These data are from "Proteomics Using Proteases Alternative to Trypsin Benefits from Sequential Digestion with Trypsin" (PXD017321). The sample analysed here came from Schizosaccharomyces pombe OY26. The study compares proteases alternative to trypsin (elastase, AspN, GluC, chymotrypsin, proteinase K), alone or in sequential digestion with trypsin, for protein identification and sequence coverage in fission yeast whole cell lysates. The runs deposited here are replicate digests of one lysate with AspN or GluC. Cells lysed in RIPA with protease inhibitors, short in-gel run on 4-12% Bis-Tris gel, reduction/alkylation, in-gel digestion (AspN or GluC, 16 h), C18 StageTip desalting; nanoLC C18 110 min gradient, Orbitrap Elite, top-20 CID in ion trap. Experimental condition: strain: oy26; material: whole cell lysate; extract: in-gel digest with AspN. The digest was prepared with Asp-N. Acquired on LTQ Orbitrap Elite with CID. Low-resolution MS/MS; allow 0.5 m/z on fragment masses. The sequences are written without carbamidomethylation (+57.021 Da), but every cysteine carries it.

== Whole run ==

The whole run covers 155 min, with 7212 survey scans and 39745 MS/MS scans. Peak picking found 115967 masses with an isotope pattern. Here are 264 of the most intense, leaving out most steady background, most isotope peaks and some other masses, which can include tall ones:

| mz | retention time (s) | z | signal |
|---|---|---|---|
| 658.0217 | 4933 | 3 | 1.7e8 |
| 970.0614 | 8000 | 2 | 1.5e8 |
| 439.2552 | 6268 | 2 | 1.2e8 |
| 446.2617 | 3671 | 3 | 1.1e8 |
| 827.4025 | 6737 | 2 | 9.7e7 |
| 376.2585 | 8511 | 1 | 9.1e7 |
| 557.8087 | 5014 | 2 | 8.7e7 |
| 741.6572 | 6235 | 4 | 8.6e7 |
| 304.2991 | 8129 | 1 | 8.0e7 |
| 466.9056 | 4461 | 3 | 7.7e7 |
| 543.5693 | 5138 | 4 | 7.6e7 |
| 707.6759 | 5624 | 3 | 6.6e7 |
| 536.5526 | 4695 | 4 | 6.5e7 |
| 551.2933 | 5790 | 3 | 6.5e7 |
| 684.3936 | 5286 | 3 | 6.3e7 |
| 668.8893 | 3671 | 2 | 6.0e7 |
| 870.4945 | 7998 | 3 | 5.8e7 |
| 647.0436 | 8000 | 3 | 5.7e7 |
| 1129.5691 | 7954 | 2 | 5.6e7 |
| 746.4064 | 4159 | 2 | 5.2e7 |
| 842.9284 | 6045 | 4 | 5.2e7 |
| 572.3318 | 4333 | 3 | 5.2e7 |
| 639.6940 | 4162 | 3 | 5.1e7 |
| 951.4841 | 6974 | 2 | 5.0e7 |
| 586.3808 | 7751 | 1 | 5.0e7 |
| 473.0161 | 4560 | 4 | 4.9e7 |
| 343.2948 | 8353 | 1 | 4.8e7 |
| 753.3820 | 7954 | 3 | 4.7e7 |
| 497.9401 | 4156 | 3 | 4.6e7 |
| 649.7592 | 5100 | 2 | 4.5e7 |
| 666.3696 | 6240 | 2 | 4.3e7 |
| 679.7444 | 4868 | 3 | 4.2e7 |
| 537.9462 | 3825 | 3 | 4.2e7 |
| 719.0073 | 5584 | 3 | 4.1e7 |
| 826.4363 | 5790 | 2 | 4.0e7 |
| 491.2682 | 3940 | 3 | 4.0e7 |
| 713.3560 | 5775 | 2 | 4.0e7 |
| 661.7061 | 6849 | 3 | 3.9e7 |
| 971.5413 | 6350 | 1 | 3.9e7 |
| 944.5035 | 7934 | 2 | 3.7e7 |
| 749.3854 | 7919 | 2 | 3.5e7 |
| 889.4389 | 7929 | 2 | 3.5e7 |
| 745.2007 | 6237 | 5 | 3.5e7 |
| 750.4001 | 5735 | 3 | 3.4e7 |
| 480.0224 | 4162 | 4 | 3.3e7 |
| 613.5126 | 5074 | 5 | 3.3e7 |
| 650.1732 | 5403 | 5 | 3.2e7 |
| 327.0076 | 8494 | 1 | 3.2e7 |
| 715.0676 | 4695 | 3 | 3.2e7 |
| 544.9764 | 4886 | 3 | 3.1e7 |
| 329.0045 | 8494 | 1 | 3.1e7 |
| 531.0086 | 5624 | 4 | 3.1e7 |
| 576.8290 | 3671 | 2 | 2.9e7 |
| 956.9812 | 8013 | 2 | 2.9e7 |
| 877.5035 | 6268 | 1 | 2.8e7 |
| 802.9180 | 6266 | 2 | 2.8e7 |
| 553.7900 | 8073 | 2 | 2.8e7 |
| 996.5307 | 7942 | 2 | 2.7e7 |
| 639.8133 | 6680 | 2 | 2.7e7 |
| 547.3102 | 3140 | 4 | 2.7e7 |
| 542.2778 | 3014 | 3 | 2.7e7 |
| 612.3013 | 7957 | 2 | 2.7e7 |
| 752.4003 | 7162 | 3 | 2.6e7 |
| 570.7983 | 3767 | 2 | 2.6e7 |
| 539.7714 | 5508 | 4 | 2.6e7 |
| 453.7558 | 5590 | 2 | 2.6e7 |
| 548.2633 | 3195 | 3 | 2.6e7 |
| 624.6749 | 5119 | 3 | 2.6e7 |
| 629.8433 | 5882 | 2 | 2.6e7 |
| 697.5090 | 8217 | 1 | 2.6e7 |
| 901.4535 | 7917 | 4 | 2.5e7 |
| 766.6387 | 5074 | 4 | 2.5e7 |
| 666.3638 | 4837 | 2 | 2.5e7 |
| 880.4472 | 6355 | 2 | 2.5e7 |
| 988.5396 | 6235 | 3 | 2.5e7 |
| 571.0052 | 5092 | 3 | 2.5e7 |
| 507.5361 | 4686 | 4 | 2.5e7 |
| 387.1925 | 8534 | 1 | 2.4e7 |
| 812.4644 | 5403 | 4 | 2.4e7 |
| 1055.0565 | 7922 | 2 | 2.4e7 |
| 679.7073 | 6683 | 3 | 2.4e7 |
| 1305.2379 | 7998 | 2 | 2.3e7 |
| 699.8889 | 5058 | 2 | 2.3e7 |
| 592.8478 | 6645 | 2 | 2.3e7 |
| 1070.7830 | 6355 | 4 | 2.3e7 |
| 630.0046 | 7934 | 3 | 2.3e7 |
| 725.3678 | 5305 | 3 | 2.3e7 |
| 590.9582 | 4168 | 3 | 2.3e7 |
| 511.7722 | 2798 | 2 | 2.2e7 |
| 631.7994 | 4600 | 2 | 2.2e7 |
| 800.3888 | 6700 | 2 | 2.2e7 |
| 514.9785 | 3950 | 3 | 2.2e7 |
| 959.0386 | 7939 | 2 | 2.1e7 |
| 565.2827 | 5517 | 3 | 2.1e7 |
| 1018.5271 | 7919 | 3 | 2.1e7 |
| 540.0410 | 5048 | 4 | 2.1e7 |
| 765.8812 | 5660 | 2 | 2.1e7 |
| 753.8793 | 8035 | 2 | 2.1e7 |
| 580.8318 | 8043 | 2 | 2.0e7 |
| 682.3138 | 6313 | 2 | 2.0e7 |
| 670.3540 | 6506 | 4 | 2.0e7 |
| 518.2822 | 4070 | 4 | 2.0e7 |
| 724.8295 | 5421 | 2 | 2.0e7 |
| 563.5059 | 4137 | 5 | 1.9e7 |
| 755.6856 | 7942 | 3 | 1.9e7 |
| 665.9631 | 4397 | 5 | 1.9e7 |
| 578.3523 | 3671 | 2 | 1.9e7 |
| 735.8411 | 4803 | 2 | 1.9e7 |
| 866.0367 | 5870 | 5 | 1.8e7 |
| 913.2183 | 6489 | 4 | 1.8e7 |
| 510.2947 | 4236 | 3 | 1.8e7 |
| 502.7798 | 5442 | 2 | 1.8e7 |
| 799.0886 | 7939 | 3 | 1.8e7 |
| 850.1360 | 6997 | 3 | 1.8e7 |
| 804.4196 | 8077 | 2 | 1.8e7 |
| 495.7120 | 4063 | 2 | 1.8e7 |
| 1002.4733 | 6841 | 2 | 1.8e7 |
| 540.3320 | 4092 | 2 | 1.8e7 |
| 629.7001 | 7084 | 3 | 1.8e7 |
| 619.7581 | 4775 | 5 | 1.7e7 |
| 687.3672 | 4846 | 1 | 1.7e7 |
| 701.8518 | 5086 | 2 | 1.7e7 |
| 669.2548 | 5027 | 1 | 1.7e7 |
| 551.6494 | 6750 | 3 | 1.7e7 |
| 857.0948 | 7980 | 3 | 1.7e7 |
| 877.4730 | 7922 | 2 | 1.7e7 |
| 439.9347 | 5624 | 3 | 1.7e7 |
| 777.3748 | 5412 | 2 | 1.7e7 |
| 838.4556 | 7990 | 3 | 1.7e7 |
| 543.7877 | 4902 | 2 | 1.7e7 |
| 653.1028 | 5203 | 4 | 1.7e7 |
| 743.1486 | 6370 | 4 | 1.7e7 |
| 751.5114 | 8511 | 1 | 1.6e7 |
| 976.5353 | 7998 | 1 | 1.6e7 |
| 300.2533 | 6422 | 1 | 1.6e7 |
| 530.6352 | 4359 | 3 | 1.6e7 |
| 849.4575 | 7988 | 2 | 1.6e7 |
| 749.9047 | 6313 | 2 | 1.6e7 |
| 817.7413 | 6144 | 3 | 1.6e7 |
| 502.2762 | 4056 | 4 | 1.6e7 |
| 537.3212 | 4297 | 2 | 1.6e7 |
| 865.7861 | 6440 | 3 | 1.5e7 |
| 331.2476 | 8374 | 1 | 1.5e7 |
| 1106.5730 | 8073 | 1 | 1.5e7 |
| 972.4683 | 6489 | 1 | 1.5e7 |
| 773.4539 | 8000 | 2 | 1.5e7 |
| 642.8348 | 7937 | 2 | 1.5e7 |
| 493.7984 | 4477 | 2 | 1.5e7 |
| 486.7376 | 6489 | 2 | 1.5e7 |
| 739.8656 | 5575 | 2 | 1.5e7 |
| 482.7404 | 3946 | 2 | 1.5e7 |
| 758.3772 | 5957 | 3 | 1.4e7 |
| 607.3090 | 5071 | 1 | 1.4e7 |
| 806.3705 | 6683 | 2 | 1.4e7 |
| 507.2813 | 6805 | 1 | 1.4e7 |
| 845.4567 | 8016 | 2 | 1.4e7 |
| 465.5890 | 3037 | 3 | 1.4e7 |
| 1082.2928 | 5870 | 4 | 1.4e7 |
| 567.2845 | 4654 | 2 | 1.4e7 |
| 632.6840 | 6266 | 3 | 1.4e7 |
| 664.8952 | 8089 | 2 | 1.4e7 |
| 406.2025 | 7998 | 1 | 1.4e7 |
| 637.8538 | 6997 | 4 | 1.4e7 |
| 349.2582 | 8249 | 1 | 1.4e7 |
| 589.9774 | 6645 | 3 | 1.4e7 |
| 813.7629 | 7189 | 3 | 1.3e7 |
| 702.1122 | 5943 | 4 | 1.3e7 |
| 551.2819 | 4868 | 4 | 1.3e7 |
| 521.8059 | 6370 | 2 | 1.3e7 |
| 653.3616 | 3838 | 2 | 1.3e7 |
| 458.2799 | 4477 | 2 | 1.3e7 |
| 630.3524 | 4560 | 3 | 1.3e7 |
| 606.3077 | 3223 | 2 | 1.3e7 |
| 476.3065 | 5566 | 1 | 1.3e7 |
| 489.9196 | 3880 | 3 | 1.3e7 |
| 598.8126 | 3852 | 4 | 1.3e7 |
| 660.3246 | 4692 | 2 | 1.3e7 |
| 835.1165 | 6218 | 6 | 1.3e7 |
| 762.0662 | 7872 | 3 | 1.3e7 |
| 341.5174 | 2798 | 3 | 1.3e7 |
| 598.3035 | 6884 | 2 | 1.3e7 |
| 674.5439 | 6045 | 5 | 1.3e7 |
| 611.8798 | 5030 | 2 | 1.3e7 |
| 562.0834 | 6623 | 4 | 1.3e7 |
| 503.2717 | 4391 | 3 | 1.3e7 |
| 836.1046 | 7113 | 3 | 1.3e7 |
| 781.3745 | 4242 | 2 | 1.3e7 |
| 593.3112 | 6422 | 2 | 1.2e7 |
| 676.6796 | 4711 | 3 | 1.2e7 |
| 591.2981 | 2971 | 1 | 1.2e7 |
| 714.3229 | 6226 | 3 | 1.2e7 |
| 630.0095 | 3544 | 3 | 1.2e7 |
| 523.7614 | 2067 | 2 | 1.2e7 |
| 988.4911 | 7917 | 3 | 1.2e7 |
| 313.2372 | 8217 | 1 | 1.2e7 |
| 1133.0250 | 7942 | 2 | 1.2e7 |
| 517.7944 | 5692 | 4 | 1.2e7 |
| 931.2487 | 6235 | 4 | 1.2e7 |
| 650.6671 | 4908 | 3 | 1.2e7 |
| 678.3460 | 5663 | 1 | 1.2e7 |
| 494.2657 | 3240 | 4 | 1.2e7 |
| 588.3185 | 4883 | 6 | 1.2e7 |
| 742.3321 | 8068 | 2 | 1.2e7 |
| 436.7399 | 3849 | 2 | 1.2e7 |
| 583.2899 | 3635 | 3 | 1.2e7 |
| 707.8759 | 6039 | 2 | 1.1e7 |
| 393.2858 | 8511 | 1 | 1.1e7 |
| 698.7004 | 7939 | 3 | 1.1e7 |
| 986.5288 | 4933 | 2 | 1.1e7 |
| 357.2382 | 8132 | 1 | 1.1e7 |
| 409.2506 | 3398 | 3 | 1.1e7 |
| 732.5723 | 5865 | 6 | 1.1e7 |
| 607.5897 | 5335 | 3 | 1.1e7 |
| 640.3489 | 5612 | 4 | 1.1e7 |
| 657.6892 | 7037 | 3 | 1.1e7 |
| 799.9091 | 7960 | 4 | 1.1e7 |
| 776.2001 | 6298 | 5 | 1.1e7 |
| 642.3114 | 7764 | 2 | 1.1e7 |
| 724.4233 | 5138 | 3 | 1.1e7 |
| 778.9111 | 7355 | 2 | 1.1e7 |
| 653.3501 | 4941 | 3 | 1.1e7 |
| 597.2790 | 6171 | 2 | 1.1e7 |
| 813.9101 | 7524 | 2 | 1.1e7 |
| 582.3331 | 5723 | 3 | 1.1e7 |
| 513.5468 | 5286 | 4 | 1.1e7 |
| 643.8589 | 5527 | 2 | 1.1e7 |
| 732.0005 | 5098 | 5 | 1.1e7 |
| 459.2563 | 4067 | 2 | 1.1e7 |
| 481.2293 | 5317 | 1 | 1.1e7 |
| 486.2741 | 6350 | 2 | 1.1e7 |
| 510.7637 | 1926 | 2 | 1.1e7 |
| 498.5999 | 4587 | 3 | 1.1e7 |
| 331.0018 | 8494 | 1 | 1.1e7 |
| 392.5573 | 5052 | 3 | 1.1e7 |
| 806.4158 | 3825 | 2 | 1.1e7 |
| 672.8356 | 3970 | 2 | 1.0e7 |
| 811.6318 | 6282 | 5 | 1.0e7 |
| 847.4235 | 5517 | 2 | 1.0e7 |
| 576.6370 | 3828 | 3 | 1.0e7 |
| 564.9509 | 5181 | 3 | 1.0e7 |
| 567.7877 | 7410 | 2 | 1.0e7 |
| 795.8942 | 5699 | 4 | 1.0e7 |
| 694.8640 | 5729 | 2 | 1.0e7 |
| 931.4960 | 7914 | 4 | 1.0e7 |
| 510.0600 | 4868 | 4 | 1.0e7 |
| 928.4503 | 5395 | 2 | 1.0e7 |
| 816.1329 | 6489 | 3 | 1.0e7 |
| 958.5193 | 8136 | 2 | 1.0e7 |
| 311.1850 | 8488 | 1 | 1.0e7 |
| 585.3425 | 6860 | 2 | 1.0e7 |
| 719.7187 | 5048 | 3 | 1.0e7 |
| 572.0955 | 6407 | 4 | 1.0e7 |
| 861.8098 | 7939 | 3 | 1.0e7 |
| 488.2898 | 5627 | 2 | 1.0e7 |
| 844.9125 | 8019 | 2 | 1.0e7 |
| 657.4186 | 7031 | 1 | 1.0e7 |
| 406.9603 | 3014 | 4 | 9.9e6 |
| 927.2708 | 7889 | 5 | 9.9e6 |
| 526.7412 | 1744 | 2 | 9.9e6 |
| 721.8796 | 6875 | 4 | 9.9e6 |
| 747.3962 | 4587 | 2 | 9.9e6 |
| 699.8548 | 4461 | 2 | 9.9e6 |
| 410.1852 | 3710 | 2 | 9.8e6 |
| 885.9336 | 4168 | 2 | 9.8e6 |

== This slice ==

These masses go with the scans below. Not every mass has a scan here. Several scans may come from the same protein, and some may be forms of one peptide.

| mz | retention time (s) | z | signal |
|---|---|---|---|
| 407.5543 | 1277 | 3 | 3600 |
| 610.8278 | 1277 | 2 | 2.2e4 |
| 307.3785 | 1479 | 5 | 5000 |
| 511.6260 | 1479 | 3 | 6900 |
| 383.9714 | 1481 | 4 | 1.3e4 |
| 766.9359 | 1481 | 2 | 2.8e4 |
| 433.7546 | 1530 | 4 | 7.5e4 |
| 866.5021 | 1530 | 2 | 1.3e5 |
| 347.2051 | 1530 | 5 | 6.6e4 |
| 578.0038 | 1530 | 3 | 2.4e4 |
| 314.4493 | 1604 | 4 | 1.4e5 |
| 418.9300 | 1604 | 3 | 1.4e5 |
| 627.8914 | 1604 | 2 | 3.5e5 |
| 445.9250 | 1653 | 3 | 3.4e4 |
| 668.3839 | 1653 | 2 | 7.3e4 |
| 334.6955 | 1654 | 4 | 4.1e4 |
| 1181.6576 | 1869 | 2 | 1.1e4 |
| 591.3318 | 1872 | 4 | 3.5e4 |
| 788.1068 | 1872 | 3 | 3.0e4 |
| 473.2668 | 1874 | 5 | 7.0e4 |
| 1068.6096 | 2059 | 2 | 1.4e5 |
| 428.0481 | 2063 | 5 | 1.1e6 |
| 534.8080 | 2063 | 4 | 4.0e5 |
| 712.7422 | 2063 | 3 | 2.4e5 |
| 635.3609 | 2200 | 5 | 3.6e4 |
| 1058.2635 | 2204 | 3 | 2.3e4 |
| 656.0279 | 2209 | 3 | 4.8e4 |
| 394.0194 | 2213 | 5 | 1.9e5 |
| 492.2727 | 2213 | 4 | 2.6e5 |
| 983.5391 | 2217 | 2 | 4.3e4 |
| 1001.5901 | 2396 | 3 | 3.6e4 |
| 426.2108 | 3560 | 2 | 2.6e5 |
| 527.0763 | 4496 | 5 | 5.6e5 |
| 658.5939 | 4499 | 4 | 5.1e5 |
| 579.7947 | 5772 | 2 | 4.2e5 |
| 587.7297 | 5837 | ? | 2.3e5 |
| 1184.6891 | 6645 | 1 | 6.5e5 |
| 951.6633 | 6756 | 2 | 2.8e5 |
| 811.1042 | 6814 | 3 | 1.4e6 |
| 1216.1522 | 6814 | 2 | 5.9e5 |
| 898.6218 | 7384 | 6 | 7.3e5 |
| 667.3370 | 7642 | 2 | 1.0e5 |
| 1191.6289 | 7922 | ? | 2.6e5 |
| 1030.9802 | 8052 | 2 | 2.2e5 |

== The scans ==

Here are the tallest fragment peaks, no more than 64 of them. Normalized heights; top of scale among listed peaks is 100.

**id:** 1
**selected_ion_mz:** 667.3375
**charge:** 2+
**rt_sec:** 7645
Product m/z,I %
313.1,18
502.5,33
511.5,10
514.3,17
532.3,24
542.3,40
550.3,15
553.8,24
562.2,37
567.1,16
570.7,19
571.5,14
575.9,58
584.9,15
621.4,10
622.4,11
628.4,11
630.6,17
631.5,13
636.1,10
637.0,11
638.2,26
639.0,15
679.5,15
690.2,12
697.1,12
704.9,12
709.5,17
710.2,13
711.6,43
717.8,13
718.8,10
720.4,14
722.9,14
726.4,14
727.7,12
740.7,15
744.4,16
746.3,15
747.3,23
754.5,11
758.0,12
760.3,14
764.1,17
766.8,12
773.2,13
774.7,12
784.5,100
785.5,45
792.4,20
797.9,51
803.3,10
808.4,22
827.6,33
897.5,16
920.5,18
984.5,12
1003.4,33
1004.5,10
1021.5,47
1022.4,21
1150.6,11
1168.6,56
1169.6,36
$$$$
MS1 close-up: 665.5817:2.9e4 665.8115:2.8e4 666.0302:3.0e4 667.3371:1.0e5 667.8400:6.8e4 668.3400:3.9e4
Assignments:
- y2, 313.1
- y4, 542.3
- y6, 784.5
- y7, 897.5
- y8, 984.5
- b5, 550.3
- b7, 792.4
- b8, 920.5
- b9, 1021.5
- b10, 1168.6
- b5-18, 532.3
- b9-18, 1003.4
- b10-18, 1150.6
- y6 13C, 785.5
- b9 13C, 1022.4
- b10 13C, 1169.6
Proposed peptides:
  DSFSLIEKTFF	98%

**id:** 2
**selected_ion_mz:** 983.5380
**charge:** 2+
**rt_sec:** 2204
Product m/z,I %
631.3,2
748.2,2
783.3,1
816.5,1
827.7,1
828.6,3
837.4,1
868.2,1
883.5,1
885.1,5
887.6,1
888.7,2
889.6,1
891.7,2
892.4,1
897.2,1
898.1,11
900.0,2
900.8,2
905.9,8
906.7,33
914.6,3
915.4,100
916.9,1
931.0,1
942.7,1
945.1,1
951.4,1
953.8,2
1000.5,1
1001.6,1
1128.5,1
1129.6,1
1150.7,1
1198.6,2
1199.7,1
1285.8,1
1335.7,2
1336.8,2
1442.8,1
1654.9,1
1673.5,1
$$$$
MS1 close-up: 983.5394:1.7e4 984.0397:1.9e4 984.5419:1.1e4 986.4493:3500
Assignments:
- y13, 1335.7
- b19^2, 905.9
- y13 13C, 1336.8
Proposed peptides:
  SAASSARGQAIKNAKAAARH	90%

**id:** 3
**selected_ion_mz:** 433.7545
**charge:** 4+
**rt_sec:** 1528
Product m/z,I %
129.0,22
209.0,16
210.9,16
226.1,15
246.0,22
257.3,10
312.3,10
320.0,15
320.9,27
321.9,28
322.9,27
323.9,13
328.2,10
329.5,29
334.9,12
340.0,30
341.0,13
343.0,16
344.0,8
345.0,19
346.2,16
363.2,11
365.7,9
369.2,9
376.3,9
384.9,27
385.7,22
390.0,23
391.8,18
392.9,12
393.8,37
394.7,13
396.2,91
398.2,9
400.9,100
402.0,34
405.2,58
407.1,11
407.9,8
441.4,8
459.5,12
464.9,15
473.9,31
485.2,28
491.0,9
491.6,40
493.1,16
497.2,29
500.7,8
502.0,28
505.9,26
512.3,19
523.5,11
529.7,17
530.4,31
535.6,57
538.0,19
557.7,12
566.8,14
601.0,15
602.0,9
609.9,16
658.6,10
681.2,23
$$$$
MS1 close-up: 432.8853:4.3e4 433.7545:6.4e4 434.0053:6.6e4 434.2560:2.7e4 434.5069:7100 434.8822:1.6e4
Assignments:
- y4, 459.5
- y5, 530.4
- y6, 658.6
- y7^2, 393.8
- y9^2, 502.0
- y11^2, 609.9
- y13^2, 681.2
- b9^2, 473.9
- b10^2, 538.0
- b2-18, 226.1
Proposed peptides:
  DKKAASESEKKAIKAK	98%

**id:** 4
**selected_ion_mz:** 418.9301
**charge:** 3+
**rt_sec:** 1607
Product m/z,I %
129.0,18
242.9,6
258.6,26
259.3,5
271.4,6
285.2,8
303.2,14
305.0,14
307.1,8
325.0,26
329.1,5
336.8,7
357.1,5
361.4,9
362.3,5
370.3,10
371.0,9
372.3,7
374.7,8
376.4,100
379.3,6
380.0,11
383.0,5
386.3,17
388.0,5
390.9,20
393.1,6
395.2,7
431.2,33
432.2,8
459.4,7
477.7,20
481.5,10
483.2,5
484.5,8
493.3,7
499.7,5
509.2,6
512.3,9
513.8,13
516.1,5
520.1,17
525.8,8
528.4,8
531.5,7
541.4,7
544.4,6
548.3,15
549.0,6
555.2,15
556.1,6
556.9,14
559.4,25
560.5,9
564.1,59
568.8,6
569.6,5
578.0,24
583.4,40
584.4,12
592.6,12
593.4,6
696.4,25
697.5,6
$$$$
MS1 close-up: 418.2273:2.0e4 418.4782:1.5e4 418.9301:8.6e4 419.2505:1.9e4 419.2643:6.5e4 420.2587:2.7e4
Assignments:
- y2, 303.2
- y3, 431.2
- y4, 559.4
- y6^2, 372.3
- y10^2, 556.9
- y11^2, 592.6
- b4, 370.3
- b6, 512.3
- b7, 583.4
- b8, 696.4
- b11^2, 555.2
- y3 13C, 432.2
- y4 13C, 560.5
- b7 13C, 584.4
- b8 13C, 697.5
Proposed peptides:
  AAARAAALKQRK	99%

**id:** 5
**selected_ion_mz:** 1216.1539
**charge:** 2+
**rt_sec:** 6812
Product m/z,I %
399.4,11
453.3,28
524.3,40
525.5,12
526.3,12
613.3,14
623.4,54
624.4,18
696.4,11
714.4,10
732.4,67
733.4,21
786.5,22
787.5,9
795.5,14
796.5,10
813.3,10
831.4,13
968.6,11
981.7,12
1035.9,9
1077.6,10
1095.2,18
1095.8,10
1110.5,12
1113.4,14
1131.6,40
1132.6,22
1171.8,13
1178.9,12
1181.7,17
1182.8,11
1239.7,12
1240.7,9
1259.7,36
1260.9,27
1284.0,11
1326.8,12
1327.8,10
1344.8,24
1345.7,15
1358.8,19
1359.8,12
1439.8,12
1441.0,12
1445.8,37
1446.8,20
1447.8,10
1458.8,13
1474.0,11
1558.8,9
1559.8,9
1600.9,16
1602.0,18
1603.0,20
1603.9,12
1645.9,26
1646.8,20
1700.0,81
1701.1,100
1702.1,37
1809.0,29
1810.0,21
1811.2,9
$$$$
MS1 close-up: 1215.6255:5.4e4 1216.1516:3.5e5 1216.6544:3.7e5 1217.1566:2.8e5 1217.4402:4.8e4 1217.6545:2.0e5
Assignments:
- y7, 732.4
- y8, 831.4
- y11, 1131.6
- y12, 1259.7
- y13, 1358.8
- y14, 1445.8
- y15, 1558.8
- y16, 1645.9
- y17, 1809.0
- y21^2, 1095.2
- b4, 453.3
- b5, 524.3
- b6, 623.4
- b7, 786.5
- b15, 1600.9
- b16, 1700.0
- b9-18, 968.6
- y7-18 or y14-18^2, 714.4
- b5 13C, 525.5
- b6 13C, 624.4
- y7 13C, 733.4
- b7 13C, 787.5
- y11 13C, 1132.6
- y13 13C, 1359.8
- y14 13C, 1446.8
- y15 13C, 1559.8
- b15 13C, 1602.0
- y16 13C, 1646.8
- b16 13C, 1701.1
- y17 13C, 1810.0
Proposed peptides:
  (ac)-SLPIAVYSLSVKGKDVPAVEEST	99%

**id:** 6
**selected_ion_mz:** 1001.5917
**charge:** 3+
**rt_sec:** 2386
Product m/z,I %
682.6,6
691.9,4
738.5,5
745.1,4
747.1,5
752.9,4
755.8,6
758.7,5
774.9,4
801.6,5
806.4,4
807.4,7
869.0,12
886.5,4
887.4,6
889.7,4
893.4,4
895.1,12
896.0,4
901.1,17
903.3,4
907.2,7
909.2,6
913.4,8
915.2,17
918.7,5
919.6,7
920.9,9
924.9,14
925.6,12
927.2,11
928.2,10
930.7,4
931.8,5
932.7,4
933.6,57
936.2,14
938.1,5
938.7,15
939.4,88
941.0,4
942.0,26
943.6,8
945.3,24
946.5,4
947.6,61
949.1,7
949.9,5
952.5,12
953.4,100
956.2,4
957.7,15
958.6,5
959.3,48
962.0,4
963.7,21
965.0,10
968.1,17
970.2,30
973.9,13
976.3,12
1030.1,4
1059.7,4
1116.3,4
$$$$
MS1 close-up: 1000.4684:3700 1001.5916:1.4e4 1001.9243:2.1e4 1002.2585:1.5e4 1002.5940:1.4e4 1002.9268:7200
Assignments:
- y16^2, 869.0
- b24^3, 901.1
Proposed peptides:
  DVIKEKRNQRPEVRAAARAAALKQRK	60%

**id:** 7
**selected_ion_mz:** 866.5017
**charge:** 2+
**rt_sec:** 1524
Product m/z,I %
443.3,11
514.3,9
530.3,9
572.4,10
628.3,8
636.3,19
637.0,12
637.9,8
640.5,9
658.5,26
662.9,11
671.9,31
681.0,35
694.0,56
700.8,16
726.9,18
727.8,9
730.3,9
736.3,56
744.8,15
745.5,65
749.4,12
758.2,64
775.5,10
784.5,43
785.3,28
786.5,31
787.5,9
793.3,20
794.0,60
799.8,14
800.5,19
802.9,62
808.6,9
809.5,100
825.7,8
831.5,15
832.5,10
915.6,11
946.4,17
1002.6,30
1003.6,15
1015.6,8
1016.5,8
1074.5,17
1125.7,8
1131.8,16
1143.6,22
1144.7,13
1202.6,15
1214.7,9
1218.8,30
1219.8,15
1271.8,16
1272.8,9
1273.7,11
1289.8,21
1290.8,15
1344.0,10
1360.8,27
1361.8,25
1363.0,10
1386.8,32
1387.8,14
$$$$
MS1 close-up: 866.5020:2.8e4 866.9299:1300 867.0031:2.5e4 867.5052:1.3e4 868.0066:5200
The same neutral mass as scan 3, at another charge and at about the same time. Shared peaks include that scan's y5, y6 and y13^2.
Assignments:
- y5, 530.3
- y6, 658.5
- y7, 786.5
- y8, 915.6
- y9, 1002.6
- y10, 1131.8
- y11, 1218.8
- y12, 1289.8
- y13, 1360.8
- y13^2, 681.0
- b4, 443.3
- b5, 514.3
- b7, 730.3
- b9, 946.4
- b10, 1074.5
- b11, 1202.6
- b12, 1273.7
- b13, 1386.8
- b13^2, 694.0
- b14^2, 758.2
- y6-18, 640.5
- y7 13C, 787.5
- y9 13C, 1003.6
- y11 13C, 1219.8
- y12 13C, 1290.8
- y13 13C, 1361.8
- b13 13C, 1387.8
Proposed peptides:
  DKKAASESEKKAIKAK	99%

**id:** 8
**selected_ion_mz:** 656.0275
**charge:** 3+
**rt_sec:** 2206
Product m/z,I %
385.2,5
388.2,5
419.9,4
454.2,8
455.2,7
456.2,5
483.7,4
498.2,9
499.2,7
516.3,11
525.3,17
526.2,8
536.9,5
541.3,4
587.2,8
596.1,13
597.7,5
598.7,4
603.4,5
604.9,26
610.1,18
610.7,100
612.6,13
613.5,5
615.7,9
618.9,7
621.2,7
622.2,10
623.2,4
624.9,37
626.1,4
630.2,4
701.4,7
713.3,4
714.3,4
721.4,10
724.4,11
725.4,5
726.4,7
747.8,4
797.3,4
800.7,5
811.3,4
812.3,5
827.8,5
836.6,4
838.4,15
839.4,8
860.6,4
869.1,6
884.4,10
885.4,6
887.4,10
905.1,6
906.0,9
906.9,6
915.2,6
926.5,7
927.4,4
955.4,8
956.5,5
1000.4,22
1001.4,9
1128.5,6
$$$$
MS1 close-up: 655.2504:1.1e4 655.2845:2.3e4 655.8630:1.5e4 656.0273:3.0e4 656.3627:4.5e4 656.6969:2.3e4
Assignments:
- y4, 454.2
- y5, 525.3
- y7, 724.4
- y8, 838.4
- y14^3, 498.2
- y17^2, 869.1
- b10, 887.4
- b11, 1000.4
- b12, 1128.5
- b13^2, 622.2
- b15^2, 721.4
- b19^2, 906.0
- y5 13C, 526.2
- y7 13C, 725.4
- y8 13C, 839.4
- b11 13C, 1001.4
Proposed peptides:
  SAASSARGQAIKNAKAAARH	90%

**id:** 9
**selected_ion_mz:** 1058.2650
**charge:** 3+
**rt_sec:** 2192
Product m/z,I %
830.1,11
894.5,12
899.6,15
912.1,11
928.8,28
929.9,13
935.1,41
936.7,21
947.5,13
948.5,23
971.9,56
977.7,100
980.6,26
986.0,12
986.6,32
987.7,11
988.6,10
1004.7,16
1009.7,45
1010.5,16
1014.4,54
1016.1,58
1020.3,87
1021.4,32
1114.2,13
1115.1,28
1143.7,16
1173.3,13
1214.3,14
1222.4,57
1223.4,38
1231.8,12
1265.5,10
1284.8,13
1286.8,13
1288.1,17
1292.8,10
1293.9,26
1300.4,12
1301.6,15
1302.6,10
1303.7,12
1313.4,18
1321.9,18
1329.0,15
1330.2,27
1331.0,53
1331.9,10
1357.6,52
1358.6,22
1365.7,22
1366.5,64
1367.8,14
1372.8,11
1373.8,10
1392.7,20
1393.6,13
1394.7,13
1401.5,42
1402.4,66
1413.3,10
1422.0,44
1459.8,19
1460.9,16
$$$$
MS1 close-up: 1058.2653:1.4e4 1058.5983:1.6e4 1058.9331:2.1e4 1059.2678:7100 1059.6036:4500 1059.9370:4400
Relative to scan 3, the neutral mass is about 1440.78 Da heavier. Shifted by that mass, divided by the ion's charge: that scan's y7^2 to 1114.2 (y22^2 here), y9^2 to 1222.4 (y24^2 here), y11^2 to 1330.2 (y26^2 here), y13^2 to 1401.5 (y28^2 here).
Assignments:
- y11, 1143.7
- y13, 1301.6
- y14, 1372.8
- y15, 1459.8
- y17^2, 830.1
- y22^2, 1114.2
- y24^2, 1222.4
- y25^2, 1286.8
- y26^2, 1330.2
- y27^2, 1365.7
- y28^2, 1401.5
- y30^3, 1020.3
- b18^2, 936.7
- b19^2, 971.9
- b25^2, 1265.5
- b27^2, 1357.6
- b30^3, 1009.7
- y13 13C, 1302.6
- y14 13C, 1373.8
- y15 13C, 1460.9
Proposed peptides:
  DKKAASESEKKAIKAKSAASSARGQAIKNAK	99%

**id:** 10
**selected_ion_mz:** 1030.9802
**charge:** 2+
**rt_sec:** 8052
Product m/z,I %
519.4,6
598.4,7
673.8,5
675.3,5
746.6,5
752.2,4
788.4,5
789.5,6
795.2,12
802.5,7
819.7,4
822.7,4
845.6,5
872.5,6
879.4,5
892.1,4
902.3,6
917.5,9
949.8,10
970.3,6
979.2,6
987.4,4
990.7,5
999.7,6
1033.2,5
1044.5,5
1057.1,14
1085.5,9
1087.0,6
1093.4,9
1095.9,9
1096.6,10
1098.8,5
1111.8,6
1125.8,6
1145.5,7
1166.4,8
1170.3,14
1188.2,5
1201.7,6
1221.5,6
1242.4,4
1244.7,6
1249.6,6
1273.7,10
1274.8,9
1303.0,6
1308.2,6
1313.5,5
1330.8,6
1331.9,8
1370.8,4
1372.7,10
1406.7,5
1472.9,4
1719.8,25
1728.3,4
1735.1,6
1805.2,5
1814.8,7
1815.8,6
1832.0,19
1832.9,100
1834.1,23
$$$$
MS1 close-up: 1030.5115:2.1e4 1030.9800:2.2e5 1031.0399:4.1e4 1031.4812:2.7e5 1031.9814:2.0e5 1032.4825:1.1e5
Assignments:
- y11, 1273.7
- y16, 1832.9
- b6, 675.3
- b7, 788.4
- b8, 917.5
- b12, 1330.8
- b16, 1832.0
- y11 13C, 1274.8
Proposed peptides:
  DIVSEMIENGELQEMLPN	90%

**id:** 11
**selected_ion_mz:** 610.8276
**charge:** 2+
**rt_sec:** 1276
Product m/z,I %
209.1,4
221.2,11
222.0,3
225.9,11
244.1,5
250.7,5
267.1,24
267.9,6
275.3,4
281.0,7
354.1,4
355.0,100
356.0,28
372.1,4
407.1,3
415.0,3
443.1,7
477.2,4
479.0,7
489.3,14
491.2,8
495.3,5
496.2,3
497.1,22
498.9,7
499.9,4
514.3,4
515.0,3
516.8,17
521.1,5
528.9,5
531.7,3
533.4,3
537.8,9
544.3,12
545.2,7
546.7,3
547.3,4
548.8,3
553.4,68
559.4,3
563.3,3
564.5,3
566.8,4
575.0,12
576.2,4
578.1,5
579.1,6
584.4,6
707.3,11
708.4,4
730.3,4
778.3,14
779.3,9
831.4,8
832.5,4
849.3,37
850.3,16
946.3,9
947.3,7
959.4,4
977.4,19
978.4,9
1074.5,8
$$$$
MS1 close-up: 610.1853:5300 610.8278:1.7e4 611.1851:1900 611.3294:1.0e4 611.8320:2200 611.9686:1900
Compared with scan 7, the neutral mass is about 511.35 Da lighter. Shared peaks include that scan's b4, b5, b7, b9 and b10. Shifted by that mass: scan 7's y9 to 491.2 (y4 here), y11 to 707.3 (y6 here), y12 to 778.3 (y7 here), y13 to 849.3 (y8 here).
Assignments:
- y4, 491.2
- y6, 707.3
- y7, 778.3
- y8, 849.3
- y9, 977.4
- y9^2, 489.3
- y10^2, 553.4
- b2, 244.1
- b3, 372.1
- b4, 443.1
- b5, 514.3
- b7, 730.3
- b9, 946.3
- b10, 1074.5
- b10^2, 537.8
- y8-18, 831.4
- y9-18, 959.4
- y10-18^2, 544.3
- b2-18, 225.9
- b5-17, 497.1
- y6 13C, 708.4
- y7 13C, 779.3
- y8-18 13C, 832.5
- y8 13C, 850.3
- b9 13C, 947.3
- y9 13C, 978.4
Proposed peptides:
  DKKAASESEKK	99%

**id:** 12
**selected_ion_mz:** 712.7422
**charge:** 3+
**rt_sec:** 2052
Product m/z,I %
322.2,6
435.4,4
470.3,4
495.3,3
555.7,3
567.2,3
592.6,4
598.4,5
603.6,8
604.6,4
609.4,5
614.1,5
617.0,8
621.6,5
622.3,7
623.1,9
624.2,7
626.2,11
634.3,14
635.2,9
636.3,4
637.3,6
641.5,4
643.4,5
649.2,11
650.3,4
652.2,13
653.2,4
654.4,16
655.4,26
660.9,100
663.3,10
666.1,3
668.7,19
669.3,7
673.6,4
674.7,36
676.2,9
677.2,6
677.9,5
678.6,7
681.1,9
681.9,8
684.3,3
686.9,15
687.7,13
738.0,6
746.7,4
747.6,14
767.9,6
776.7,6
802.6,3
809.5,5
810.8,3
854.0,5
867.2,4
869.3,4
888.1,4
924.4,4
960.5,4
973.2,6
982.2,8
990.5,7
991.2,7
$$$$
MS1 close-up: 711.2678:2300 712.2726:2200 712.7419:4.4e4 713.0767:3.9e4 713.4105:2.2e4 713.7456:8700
Assignments:
- y6, 643.4
- y17^3, 674.7
- b12^2, 747.6
- y11^2 or b10^2, 634.3
Proposed peptides:
  DVIKEKRNQRPEVRAAAR	60%

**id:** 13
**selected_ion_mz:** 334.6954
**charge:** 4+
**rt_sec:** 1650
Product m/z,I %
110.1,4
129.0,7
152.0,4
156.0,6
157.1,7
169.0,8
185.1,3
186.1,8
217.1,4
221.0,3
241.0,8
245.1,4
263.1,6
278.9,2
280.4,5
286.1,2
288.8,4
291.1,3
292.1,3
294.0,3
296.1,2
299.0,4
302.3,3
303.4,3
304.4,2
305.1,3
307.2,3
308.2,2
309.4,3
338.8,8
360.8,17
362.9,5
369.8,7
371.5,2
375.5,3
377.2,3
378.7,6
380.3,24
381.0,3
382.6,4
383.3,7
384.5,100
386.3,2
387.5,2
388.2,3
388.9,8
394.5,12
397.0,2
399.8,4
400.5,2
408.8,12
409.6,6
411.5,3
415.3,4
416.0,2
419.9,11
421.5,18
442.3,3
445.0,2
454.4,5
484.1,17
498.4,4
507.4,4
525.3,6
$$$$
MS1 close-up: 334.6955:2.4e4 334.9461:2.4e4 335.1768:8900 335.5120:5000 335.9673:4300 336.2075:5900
Assignments:
- y1, 156.0
- y3, 383.3
- y5, 525.3
- y8^2, 419.9
- y9^2, 484.1
- y10^3, 360.8
- y11^3, 384.5
- b2, 186.1
- b5, 498.4
- b12^3, 394.5
- b2-17, 169.0
- immonium H, 110.1
Proposed peptides:
  GQAIKNAKAAARH	99%

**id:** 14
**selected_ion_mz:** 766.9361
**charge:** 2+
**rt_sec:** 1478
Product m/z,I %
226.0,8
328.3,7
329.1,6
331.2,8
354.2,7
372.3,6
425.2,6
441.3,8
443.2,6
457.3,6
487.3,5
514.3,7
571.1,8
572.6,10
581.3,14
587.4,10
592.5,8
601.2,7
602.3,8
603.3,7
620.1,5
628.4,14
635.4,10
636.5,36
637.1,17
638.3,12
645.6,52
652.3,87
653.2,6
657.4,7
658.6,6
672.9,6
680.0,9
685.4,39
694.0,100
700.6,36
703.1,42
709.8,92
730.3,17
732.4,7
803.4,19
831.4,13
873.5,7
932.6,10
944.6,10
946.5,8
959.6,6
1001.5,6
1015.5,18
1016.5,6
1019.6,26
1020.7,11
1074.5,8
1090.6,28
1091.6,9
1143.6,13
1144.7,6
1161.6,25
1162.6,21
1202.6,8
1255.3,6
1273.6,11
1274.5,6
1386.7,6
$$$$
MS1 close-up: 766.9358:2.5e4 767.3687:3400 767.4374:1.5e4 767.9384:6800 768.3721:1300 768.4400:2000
Compared with scan 7, the neutral mass is about 199.13 Da lighter. The peaks in common include scan 7's b5, b7, b9, b10, b11, b12, b13 and b13^2. Shifted by that mass: scan 7's y5 to 331.2 (y3 here), y7 to 587.4 (y5 here), y9 to 803.4 (y7 here), y10 to 932.6 (y8 here), y11 to 1019.6 (y9 here).
Assignments:
- y3, 331.2
- y5, 587.4
- y7, 803.4
- y8, 932.6
- y9, 1019.6
- y10, 1090.6
- y11, 1161.6
- y11^2, 581.3
- y12^2, 645.6
- y13^2, 709.8
- b3, 372.3
- b4, 443.2
- b5, 514.3
- b6, 601.2
- b7, 730.3
- b9, 946.5
- b10, 1074.5
- b11, 1202.6
- b12, 1273.6
- b13, 1386.7
- b13^2, 694.0
- y4-18, 441.3
- y9-18, 1001.5
- y11-18, 1143.6
- y12-18^2, 636.5
- b2-18, 226.0
- b3-18, 354.2
- b4-18, 425.2
- y9 13C, 1020.7
- y10 13C, 1091.6
- y11-18 13C, 1144.7
- y11 13C, 1162.6
- b12 13C, 1274.5
Proposed peptides:
  DKKAASESEKKAIK	99%

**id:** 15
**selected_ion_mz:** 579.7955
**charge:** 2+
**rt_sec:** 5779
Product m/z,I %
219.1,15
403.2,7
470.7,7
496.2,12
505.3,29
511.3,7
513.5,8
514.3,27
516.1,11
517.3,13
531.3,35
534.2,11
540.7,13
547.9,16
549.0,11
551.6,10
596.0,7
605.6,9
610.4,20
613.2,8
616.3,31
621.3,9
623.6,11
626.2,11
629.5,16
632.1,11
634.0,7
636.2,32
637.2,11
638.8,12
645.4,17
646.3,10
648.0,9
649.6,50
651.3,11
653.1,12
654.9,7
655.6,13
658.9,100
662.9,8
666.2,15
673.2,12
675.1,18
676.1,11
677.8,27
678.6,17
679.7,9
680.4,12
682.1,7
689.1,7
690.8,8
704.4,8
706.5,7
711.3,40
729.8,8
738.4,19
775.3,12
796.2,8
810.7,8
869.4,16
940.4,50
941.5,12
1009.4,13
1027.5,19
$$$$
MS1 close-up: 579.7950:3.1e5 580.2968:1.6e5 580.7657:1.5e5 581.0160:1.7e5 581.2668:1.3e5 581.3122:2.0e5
Assignments:
- y2, 219.1
- b7, 738.4
- b8, 869.4
- b9, 940.4
- b9^2, 470.7
- b10, 1027.5
- y4-18, 403.2
- y10-18^2, 513.5
- b10-18, 1009.4
- a5, 496.2
- b9 13C, 941.5
Proposed peptides:
  DASIHLTMASI	99%

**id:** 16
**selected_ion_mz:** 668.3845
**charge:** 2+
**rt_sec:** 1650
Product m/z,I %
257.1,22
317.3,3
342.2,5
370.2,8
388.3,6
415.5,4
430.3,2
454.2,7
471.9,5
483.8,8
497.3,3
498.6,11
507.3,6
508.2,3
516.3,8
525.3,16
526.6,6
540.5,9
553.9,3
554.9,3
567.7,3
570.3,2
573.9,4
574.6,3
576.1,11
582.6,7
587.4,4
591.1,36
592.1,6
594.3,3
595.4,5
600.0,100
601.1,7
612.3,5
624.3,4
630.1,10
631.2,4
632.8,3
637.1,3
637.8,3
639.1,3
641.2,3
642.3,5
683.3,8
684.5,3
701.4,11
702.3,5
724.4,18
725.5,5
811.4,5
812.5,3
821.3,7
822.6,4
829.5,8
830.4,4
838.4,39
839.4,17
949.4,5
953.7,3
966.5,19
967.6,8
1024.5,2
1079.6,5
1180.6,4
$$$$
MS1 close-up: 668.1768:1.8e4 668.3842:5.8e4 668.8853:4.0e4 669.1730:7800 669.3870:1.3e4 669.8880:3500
Relative to scan 8, this peptide measures about 630.31 Da lighter. The peaks in common include that scan's y4, y5, y7 and y8. Moved by the same mass, divided by the ion's charge: scan 8's b10 to 257.1 (b3 here), b11 to 370.2 (b4 here), b19^2 to 591.1 (b12^2 here).
Assignments:
- y4, 454.2
- y5, 525.3
- y7, 724.4
- y8, 838.4
- y9, 966.5
- y9^2, 483.8
- y10, 1079.6
- y10^2, 540.5
- y11^2, 576.1
- b3, 257.1
- b4, 370.2
- b6, 612.3
- b7, 683.3
- b8, 811.4
- b11, 1024.5
- b12, 1180.6
- b12^2, 591.1
- b6-18, 594.3
- a4, 342.2
- y7 13C, 725.5
- b8 13C, 812.5
- y8 13C, 839.4
- y9 13C, 967.6
Proposed peptides:
  GQAIKNAKAAARH	99%

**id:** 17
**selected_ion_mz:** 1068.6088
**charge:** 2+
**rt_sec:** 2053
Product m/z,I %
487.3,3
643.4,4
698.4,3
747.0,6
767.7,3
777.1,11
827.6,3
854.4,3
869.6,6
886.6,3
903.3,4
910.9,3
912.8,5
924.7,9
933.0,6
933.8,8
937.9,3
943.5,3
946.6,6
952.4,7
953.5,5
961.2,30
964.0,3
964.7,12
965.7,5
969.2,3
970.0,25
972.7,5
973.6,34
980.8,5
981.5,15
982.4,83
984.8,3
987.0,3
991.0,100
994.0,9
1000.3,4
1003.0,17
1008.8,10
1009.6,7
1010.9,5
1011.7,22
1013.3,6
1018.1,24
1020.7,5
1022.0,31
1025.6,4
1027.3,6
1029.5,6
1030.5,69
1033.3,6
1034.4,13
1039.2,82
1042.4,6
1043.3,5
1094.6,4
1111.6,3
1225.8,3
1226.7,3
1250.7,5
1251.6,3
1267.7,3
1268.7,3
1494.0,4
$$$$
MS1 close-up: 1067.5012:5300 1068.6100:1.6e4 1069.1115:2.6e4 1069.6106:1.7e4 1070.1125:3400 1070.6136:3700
Assignments:
- y6, 643.4
- y9, 1025.6
- b9, 1111.6
- b12, 1494.0
- b17^2, 981.5
- b9-17, 1094.6
Proposed peptides:
  DVIKEKRNQRPEVRAAAR	90%

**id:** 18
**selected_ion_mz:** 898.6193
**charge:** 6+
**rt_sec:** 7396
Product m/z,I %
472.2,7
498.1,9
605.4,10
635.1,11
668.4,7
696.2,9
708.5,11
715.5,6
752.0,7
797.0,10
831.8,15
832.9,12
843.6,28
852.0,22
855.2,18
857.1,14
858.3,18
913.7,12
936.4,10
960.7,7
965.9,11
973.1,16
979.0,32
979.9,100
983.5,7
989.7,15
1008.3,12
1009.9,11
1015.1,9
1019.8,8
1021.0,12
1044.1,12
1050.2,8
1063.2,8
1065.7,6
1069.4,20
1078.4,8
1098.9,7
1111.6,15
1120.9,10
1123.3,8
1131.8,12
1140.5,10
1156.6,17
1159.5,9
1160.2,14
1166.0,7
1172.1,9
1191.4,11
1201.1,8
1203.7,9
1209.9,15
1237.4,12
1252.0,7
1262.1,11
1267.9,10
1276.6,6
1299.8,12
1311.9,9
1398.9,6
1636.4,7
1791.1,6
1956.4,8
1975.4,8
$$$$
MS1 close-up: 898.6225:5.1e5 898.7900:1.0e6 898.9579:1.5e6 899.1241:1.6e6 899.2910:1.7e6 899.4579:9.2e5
Assignments: no assignments
Proposed peptides: unknown

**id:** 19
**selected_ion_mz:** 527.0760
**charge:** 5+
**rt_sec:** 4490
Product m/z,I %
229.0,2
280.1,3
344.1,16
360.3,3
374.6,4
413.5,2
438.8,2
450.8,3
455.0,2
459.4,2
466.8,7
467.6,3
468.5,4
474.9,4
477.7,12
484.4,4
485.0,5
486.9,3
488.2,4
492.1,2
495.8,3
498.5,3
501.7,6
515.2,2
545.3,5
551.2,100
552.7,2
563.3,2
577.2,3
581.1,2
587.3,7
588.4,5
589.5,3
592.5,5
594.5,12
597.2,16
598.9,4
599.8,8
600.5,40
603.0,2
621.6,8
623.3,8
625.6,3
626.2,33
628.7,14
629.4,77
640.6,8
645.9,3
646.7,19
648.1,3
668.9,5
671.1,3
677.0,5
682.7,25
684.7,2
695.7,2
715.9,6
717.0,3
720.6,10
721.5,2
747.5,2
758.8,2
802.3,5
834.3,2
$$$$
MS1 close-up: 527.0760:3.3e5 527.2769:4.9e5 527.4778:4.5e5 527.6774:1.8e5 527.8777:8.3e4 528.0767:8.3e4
Assignments:
- y11^2, 597.2
- y12^2, 646.7
- y16^3, 551.2
- y17^3, 600.5
- y19^3, 682.7
- b4, 488.2
- b5, 587.3
- b13^2, 720.6
- y18^3 or b18^3, 629.4
Proposed peptides:
  MKVEVCSFSGSKVYPGAGRLFVRG	99%

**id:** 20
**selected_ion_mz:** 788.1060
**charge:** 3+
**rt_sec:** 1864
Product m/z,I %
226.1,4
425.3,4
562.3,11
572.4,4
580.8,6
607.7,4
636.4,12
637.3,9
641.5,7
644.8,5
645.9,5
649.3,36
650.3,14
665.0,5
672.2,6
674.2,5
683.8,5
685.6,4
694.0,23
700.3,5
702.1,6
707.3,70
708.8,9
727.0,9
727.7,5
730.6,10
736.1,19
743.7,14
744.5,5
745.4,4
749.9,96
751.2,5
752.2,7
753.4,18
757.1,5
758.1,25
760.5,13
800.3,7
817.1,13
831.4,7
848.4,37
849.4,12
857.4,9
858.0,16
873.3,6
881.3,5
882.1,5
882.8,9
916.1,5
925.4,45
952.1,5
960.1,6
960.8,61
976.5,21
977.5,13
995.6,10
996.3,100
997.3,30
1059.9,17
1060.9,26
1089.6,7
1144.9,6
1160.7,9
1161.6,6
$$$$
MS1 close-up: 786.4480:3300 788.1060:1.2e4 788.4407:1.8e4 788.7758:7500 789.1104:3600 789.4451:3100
Compared with scan 3, this peptide measures about 630.31 Da heavier. Shifted by that mass, divided by the ion's charge: that scan's y4 to 1089.6 (y11 here), y5 to 1160.7 (y12 here), y7^2 to 708.8 (y14^2 here), y9^2 to 817.1 (y16^2 here), y11^2 to 925.4 (y18^2 here).
Assignments:
- y6, 562.3
- y7, 649.3
- y9, 848.4
- y10, 976.5
- y11, 1089.6
- y12, 1160.7
- y12^2, 580.8
- y13^2, 644.8
- y14^2, 708.8
- y16^2, 817.1
- y18^2, 925.4
- y19^2, 960.8
- y20^2, 996.3
- y21^2, 1059.9
- y21^3, 707.3
- y22^3, 749.9
- b13^2, 694.0
- b14^2, 758.1
- b16^2, 857.4
- y9-17, 831.4
- b2-18, 226.1
- b8-17, 800.3
- y7 13C, 650.3
- y9 13C, 849.4
- y10 13C, 977.5
- y12 13C, 1161.6
Proposed peptides:
  DKKAASESEKKAIKAKSAASSAR	99%

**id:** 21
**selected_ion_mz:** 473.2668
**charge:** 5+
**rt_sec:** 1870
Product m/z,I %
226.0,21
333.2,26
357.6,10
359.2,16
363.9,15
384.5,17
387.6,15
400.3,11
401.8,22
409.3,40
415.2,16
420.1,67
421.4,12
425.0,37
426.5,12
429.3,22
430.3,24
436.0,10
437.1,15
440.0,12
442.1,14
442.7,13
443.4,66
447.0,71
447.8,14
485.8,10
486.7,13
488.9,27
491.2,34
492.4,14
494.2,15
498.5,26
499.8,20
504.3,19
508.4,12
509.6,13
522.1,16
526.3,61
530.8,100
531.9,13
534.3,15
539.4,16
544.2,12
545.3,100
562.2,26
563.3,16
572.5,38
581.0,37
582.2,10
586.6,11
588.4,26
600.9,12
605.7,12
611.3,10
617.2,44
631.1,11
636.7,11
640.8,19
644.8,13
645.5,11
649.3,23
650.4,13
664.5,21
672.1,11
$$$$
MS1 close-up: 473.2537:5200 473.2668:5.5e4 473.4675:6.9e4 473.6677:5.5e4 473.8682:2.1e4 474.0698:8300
The same neutral mass as scan 20, in a different charge state and at about the same time. Shared peaks include that scan's y6, y7 and y12^2.
Assignments:
- y3, 333.2
- y4, 420.1
- y5, 491.2
- y6, 562.2
- y7, 649.3
- y12^2, 581.0
- y18^3, 617.2
- b4, 443.4
- b8^2, 409.3
- y11^2 or y16^3, 545.3
- y5 13C, 492.4
Proposed peptides:
  DKKAASESEKKAIKAKSAASSAR	99%

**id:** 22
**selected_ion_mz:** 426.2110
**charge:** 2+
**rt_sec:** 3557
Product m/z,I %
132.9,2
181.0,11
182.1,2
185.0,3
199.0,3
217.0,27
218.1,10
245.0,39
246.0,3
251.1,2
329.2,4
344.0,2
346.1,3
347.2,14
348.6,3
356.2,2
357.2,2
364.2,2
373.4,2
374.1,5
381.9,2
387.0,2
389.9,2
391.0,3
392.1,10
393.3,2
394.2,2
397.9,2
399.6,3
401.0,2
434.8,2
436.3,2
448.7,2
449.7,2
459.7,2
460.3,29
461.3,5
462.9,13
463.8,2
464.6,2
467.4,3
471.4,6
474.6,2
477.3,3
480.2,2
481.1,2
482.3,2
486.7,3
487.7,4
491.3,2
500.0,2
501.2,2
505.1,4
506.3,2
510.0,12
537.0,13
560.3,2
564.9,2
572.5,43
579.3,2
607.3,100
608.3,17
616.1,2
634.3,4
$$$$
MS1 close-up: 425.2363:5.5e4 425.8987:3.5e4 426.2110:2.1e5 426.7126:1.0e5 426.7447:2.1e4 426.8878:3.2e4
Assignments:
- y3, 347.2
- y4, 460.3
- y5, 607.3
- b2, 245.0
- b3, 392.1
- b4, 505.1
- b5, 634.3
- y3-18, 329.2
- b3-18, 374.1
- a2, 217.0
- b3 13C, 393.3
- y4 13C, 461.3
- y5 13C, 608.3
Proposed peptides:
  DEFLEAK	75%

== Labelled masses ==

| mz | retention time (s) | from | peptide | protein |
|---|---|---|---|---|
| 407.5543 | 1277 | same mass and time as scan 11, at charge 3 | DKKAASESEKK | rpl2401 |
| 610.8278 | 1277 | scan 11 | DKKAASESEKK | rpl2401 |
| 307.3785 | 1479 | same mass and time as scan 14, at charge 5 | DKKAASESEKKAIK | rpl2401 |
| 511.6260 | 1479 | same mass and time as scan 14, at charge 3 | DKKAASESEKKAIK | rpl2401 |
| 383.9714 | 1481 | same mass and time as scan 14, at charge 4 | DKKAASESEKKAIK | rpl2401 |
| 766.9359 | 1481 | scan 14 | DKKAASESEKKAIK | rpl2401 |
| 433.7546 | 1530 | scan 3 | DKKAASESEKKAIKAK | rpl2401 |
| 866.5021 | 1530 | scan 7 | DKKAASESEKKAIKAK | rpl2401 |
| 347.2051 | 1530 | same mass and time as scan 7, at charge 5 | DKKAASESEKKAIKAK | rpl2401 |
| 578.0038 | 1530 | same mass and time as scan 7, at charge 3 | DKKAASESEKKAIKAK | rpl2401 |
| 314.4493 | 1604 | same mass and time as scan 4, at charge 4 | AAARAAALKQRK | rpl2401 (or a close relative) |
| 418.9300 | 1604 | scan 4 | AAARAAALKQRK | rpl2401 (or a close relative) |
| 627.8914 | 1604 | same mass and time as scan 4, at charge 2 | AAARAAALKQRK | rpl2401 (or a close relative) |
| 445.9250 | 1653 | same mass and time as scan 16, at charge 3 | GQAIKNAKAAARH | rpl2401 |
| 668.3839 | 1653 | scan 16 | GQAIKNAKAAARH | rpl2401 |
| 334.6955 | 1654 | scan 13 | GQAIKNAKAAARH | rpl2401 |
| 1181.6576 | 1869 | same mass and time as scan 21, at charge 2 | DKKAASESEKKAIKAKSAASSAR | rpl2401 |
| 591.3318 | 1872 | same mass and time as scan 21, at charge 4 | DKKAASESEKKAIKAKSAASSAR | rpl2401 |
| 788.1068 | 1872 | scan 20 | DKKAASESEKKAIKAKSAASSAR | rpl2401 |
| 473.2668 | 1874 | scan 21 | DKKAASESEKKAIKAKSAASSAR | rpl2401 |
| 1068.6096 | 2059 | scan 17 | DVIKEKRNQRPEVRAAAR | rpl2401 (or a close relative) |
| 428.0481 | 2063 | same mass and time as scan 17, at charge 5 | DVIKEKRNQRPEVRAAAR | rpl2401 (or a close relative) |
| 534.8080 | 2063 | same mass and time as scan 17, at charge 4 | DVIKEKRNQRPEVRAAAR | rpl2401 (or a close relative) |
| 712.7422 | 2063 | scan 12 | DVIKEKRNQRPEVRAAAR (uncertain) | rpl2401 (or a close relative), if the peptide is right |
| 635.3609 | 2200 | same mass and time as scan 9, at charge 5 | DKKAASESEKKAIKAKSAASSARGQAIKNAK | rpl2401 |
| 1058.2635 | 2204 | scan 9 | DKKAASESEKKAIKAKSAASSARGQAIKNAK | rpl2401 |
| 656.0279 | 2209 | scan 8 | SAASSARGQAIKNAKAAARH | rpl2401 |
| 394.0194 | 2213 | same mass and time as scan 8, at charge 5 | SAASSARGQAIKNAKAAARH | rpl2401 |
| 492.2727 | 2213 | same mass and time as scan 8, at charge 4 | SAASSARGQAIKNAKAAARH | rpl2401 |
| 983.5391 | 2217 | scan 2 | SAASSARGQAIKNAKAAARH | rpl2401 |
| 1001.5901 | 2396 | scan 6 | DVIKEKRNQRPEVRAAARAAALKQRK (uncertain) | rpl2401 (or a close relative), if the peptide is right |
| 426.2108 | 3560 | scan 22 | DEFLEAK (uncertain) | - |
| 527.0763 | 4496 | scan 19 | MKVEVCSFSGSKVYPGAGRLFVRG | rpl2401 (or a close relative) |
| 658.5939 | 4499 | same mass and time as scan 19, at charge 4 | MKVEVCSFSGSKVYPGAGRLFVRG | rpl2401 (or a close relative) |
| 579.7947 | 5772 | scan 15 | DASIHLTMASI | fkbp39 |
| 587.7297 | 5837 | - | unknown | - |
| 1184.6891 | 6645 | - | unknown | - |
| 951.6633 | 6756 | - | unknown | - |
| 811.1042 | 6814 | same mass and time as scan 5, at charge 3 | (ac)-SLPIAVYSLSVKGKDVPAVEEST | fkbp39 |
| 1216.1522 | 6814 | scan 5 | (ac)-SLPIAVYSLSVKGKDVPAVEEST | fkbp39 |
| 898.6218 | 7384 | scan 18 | unknown | - |
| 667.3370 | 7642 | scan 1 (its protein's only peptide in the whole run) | DSFSLIEKTFF | nup120 (rests on one peptide) |
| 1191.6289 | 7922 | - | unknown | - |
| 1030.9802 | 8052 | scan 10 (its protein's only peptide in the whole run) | DIVSEMIENGELQEMLPN | grx4 (rests on one peptide) |

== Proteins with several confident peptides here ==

- Scans 2, 3, 4, 7, 8, 9, 11, 13, 14, 16, 17, 19, 20 and 21: 10 peptides of Large ribosomal subunit protein eL24A (rpl2401, Q92354). These scans cover residues 1-24 and 88-149 of its 149 residues. 3 of the peptides could also come from a close relative. Scans 6 and 12 may belong here too.
- Scans 5 and 15: 2 peptides of FK506-binding protein 39 kDa (fkbp39, O74191). These scans cover residues 2-35 of its 361 residues.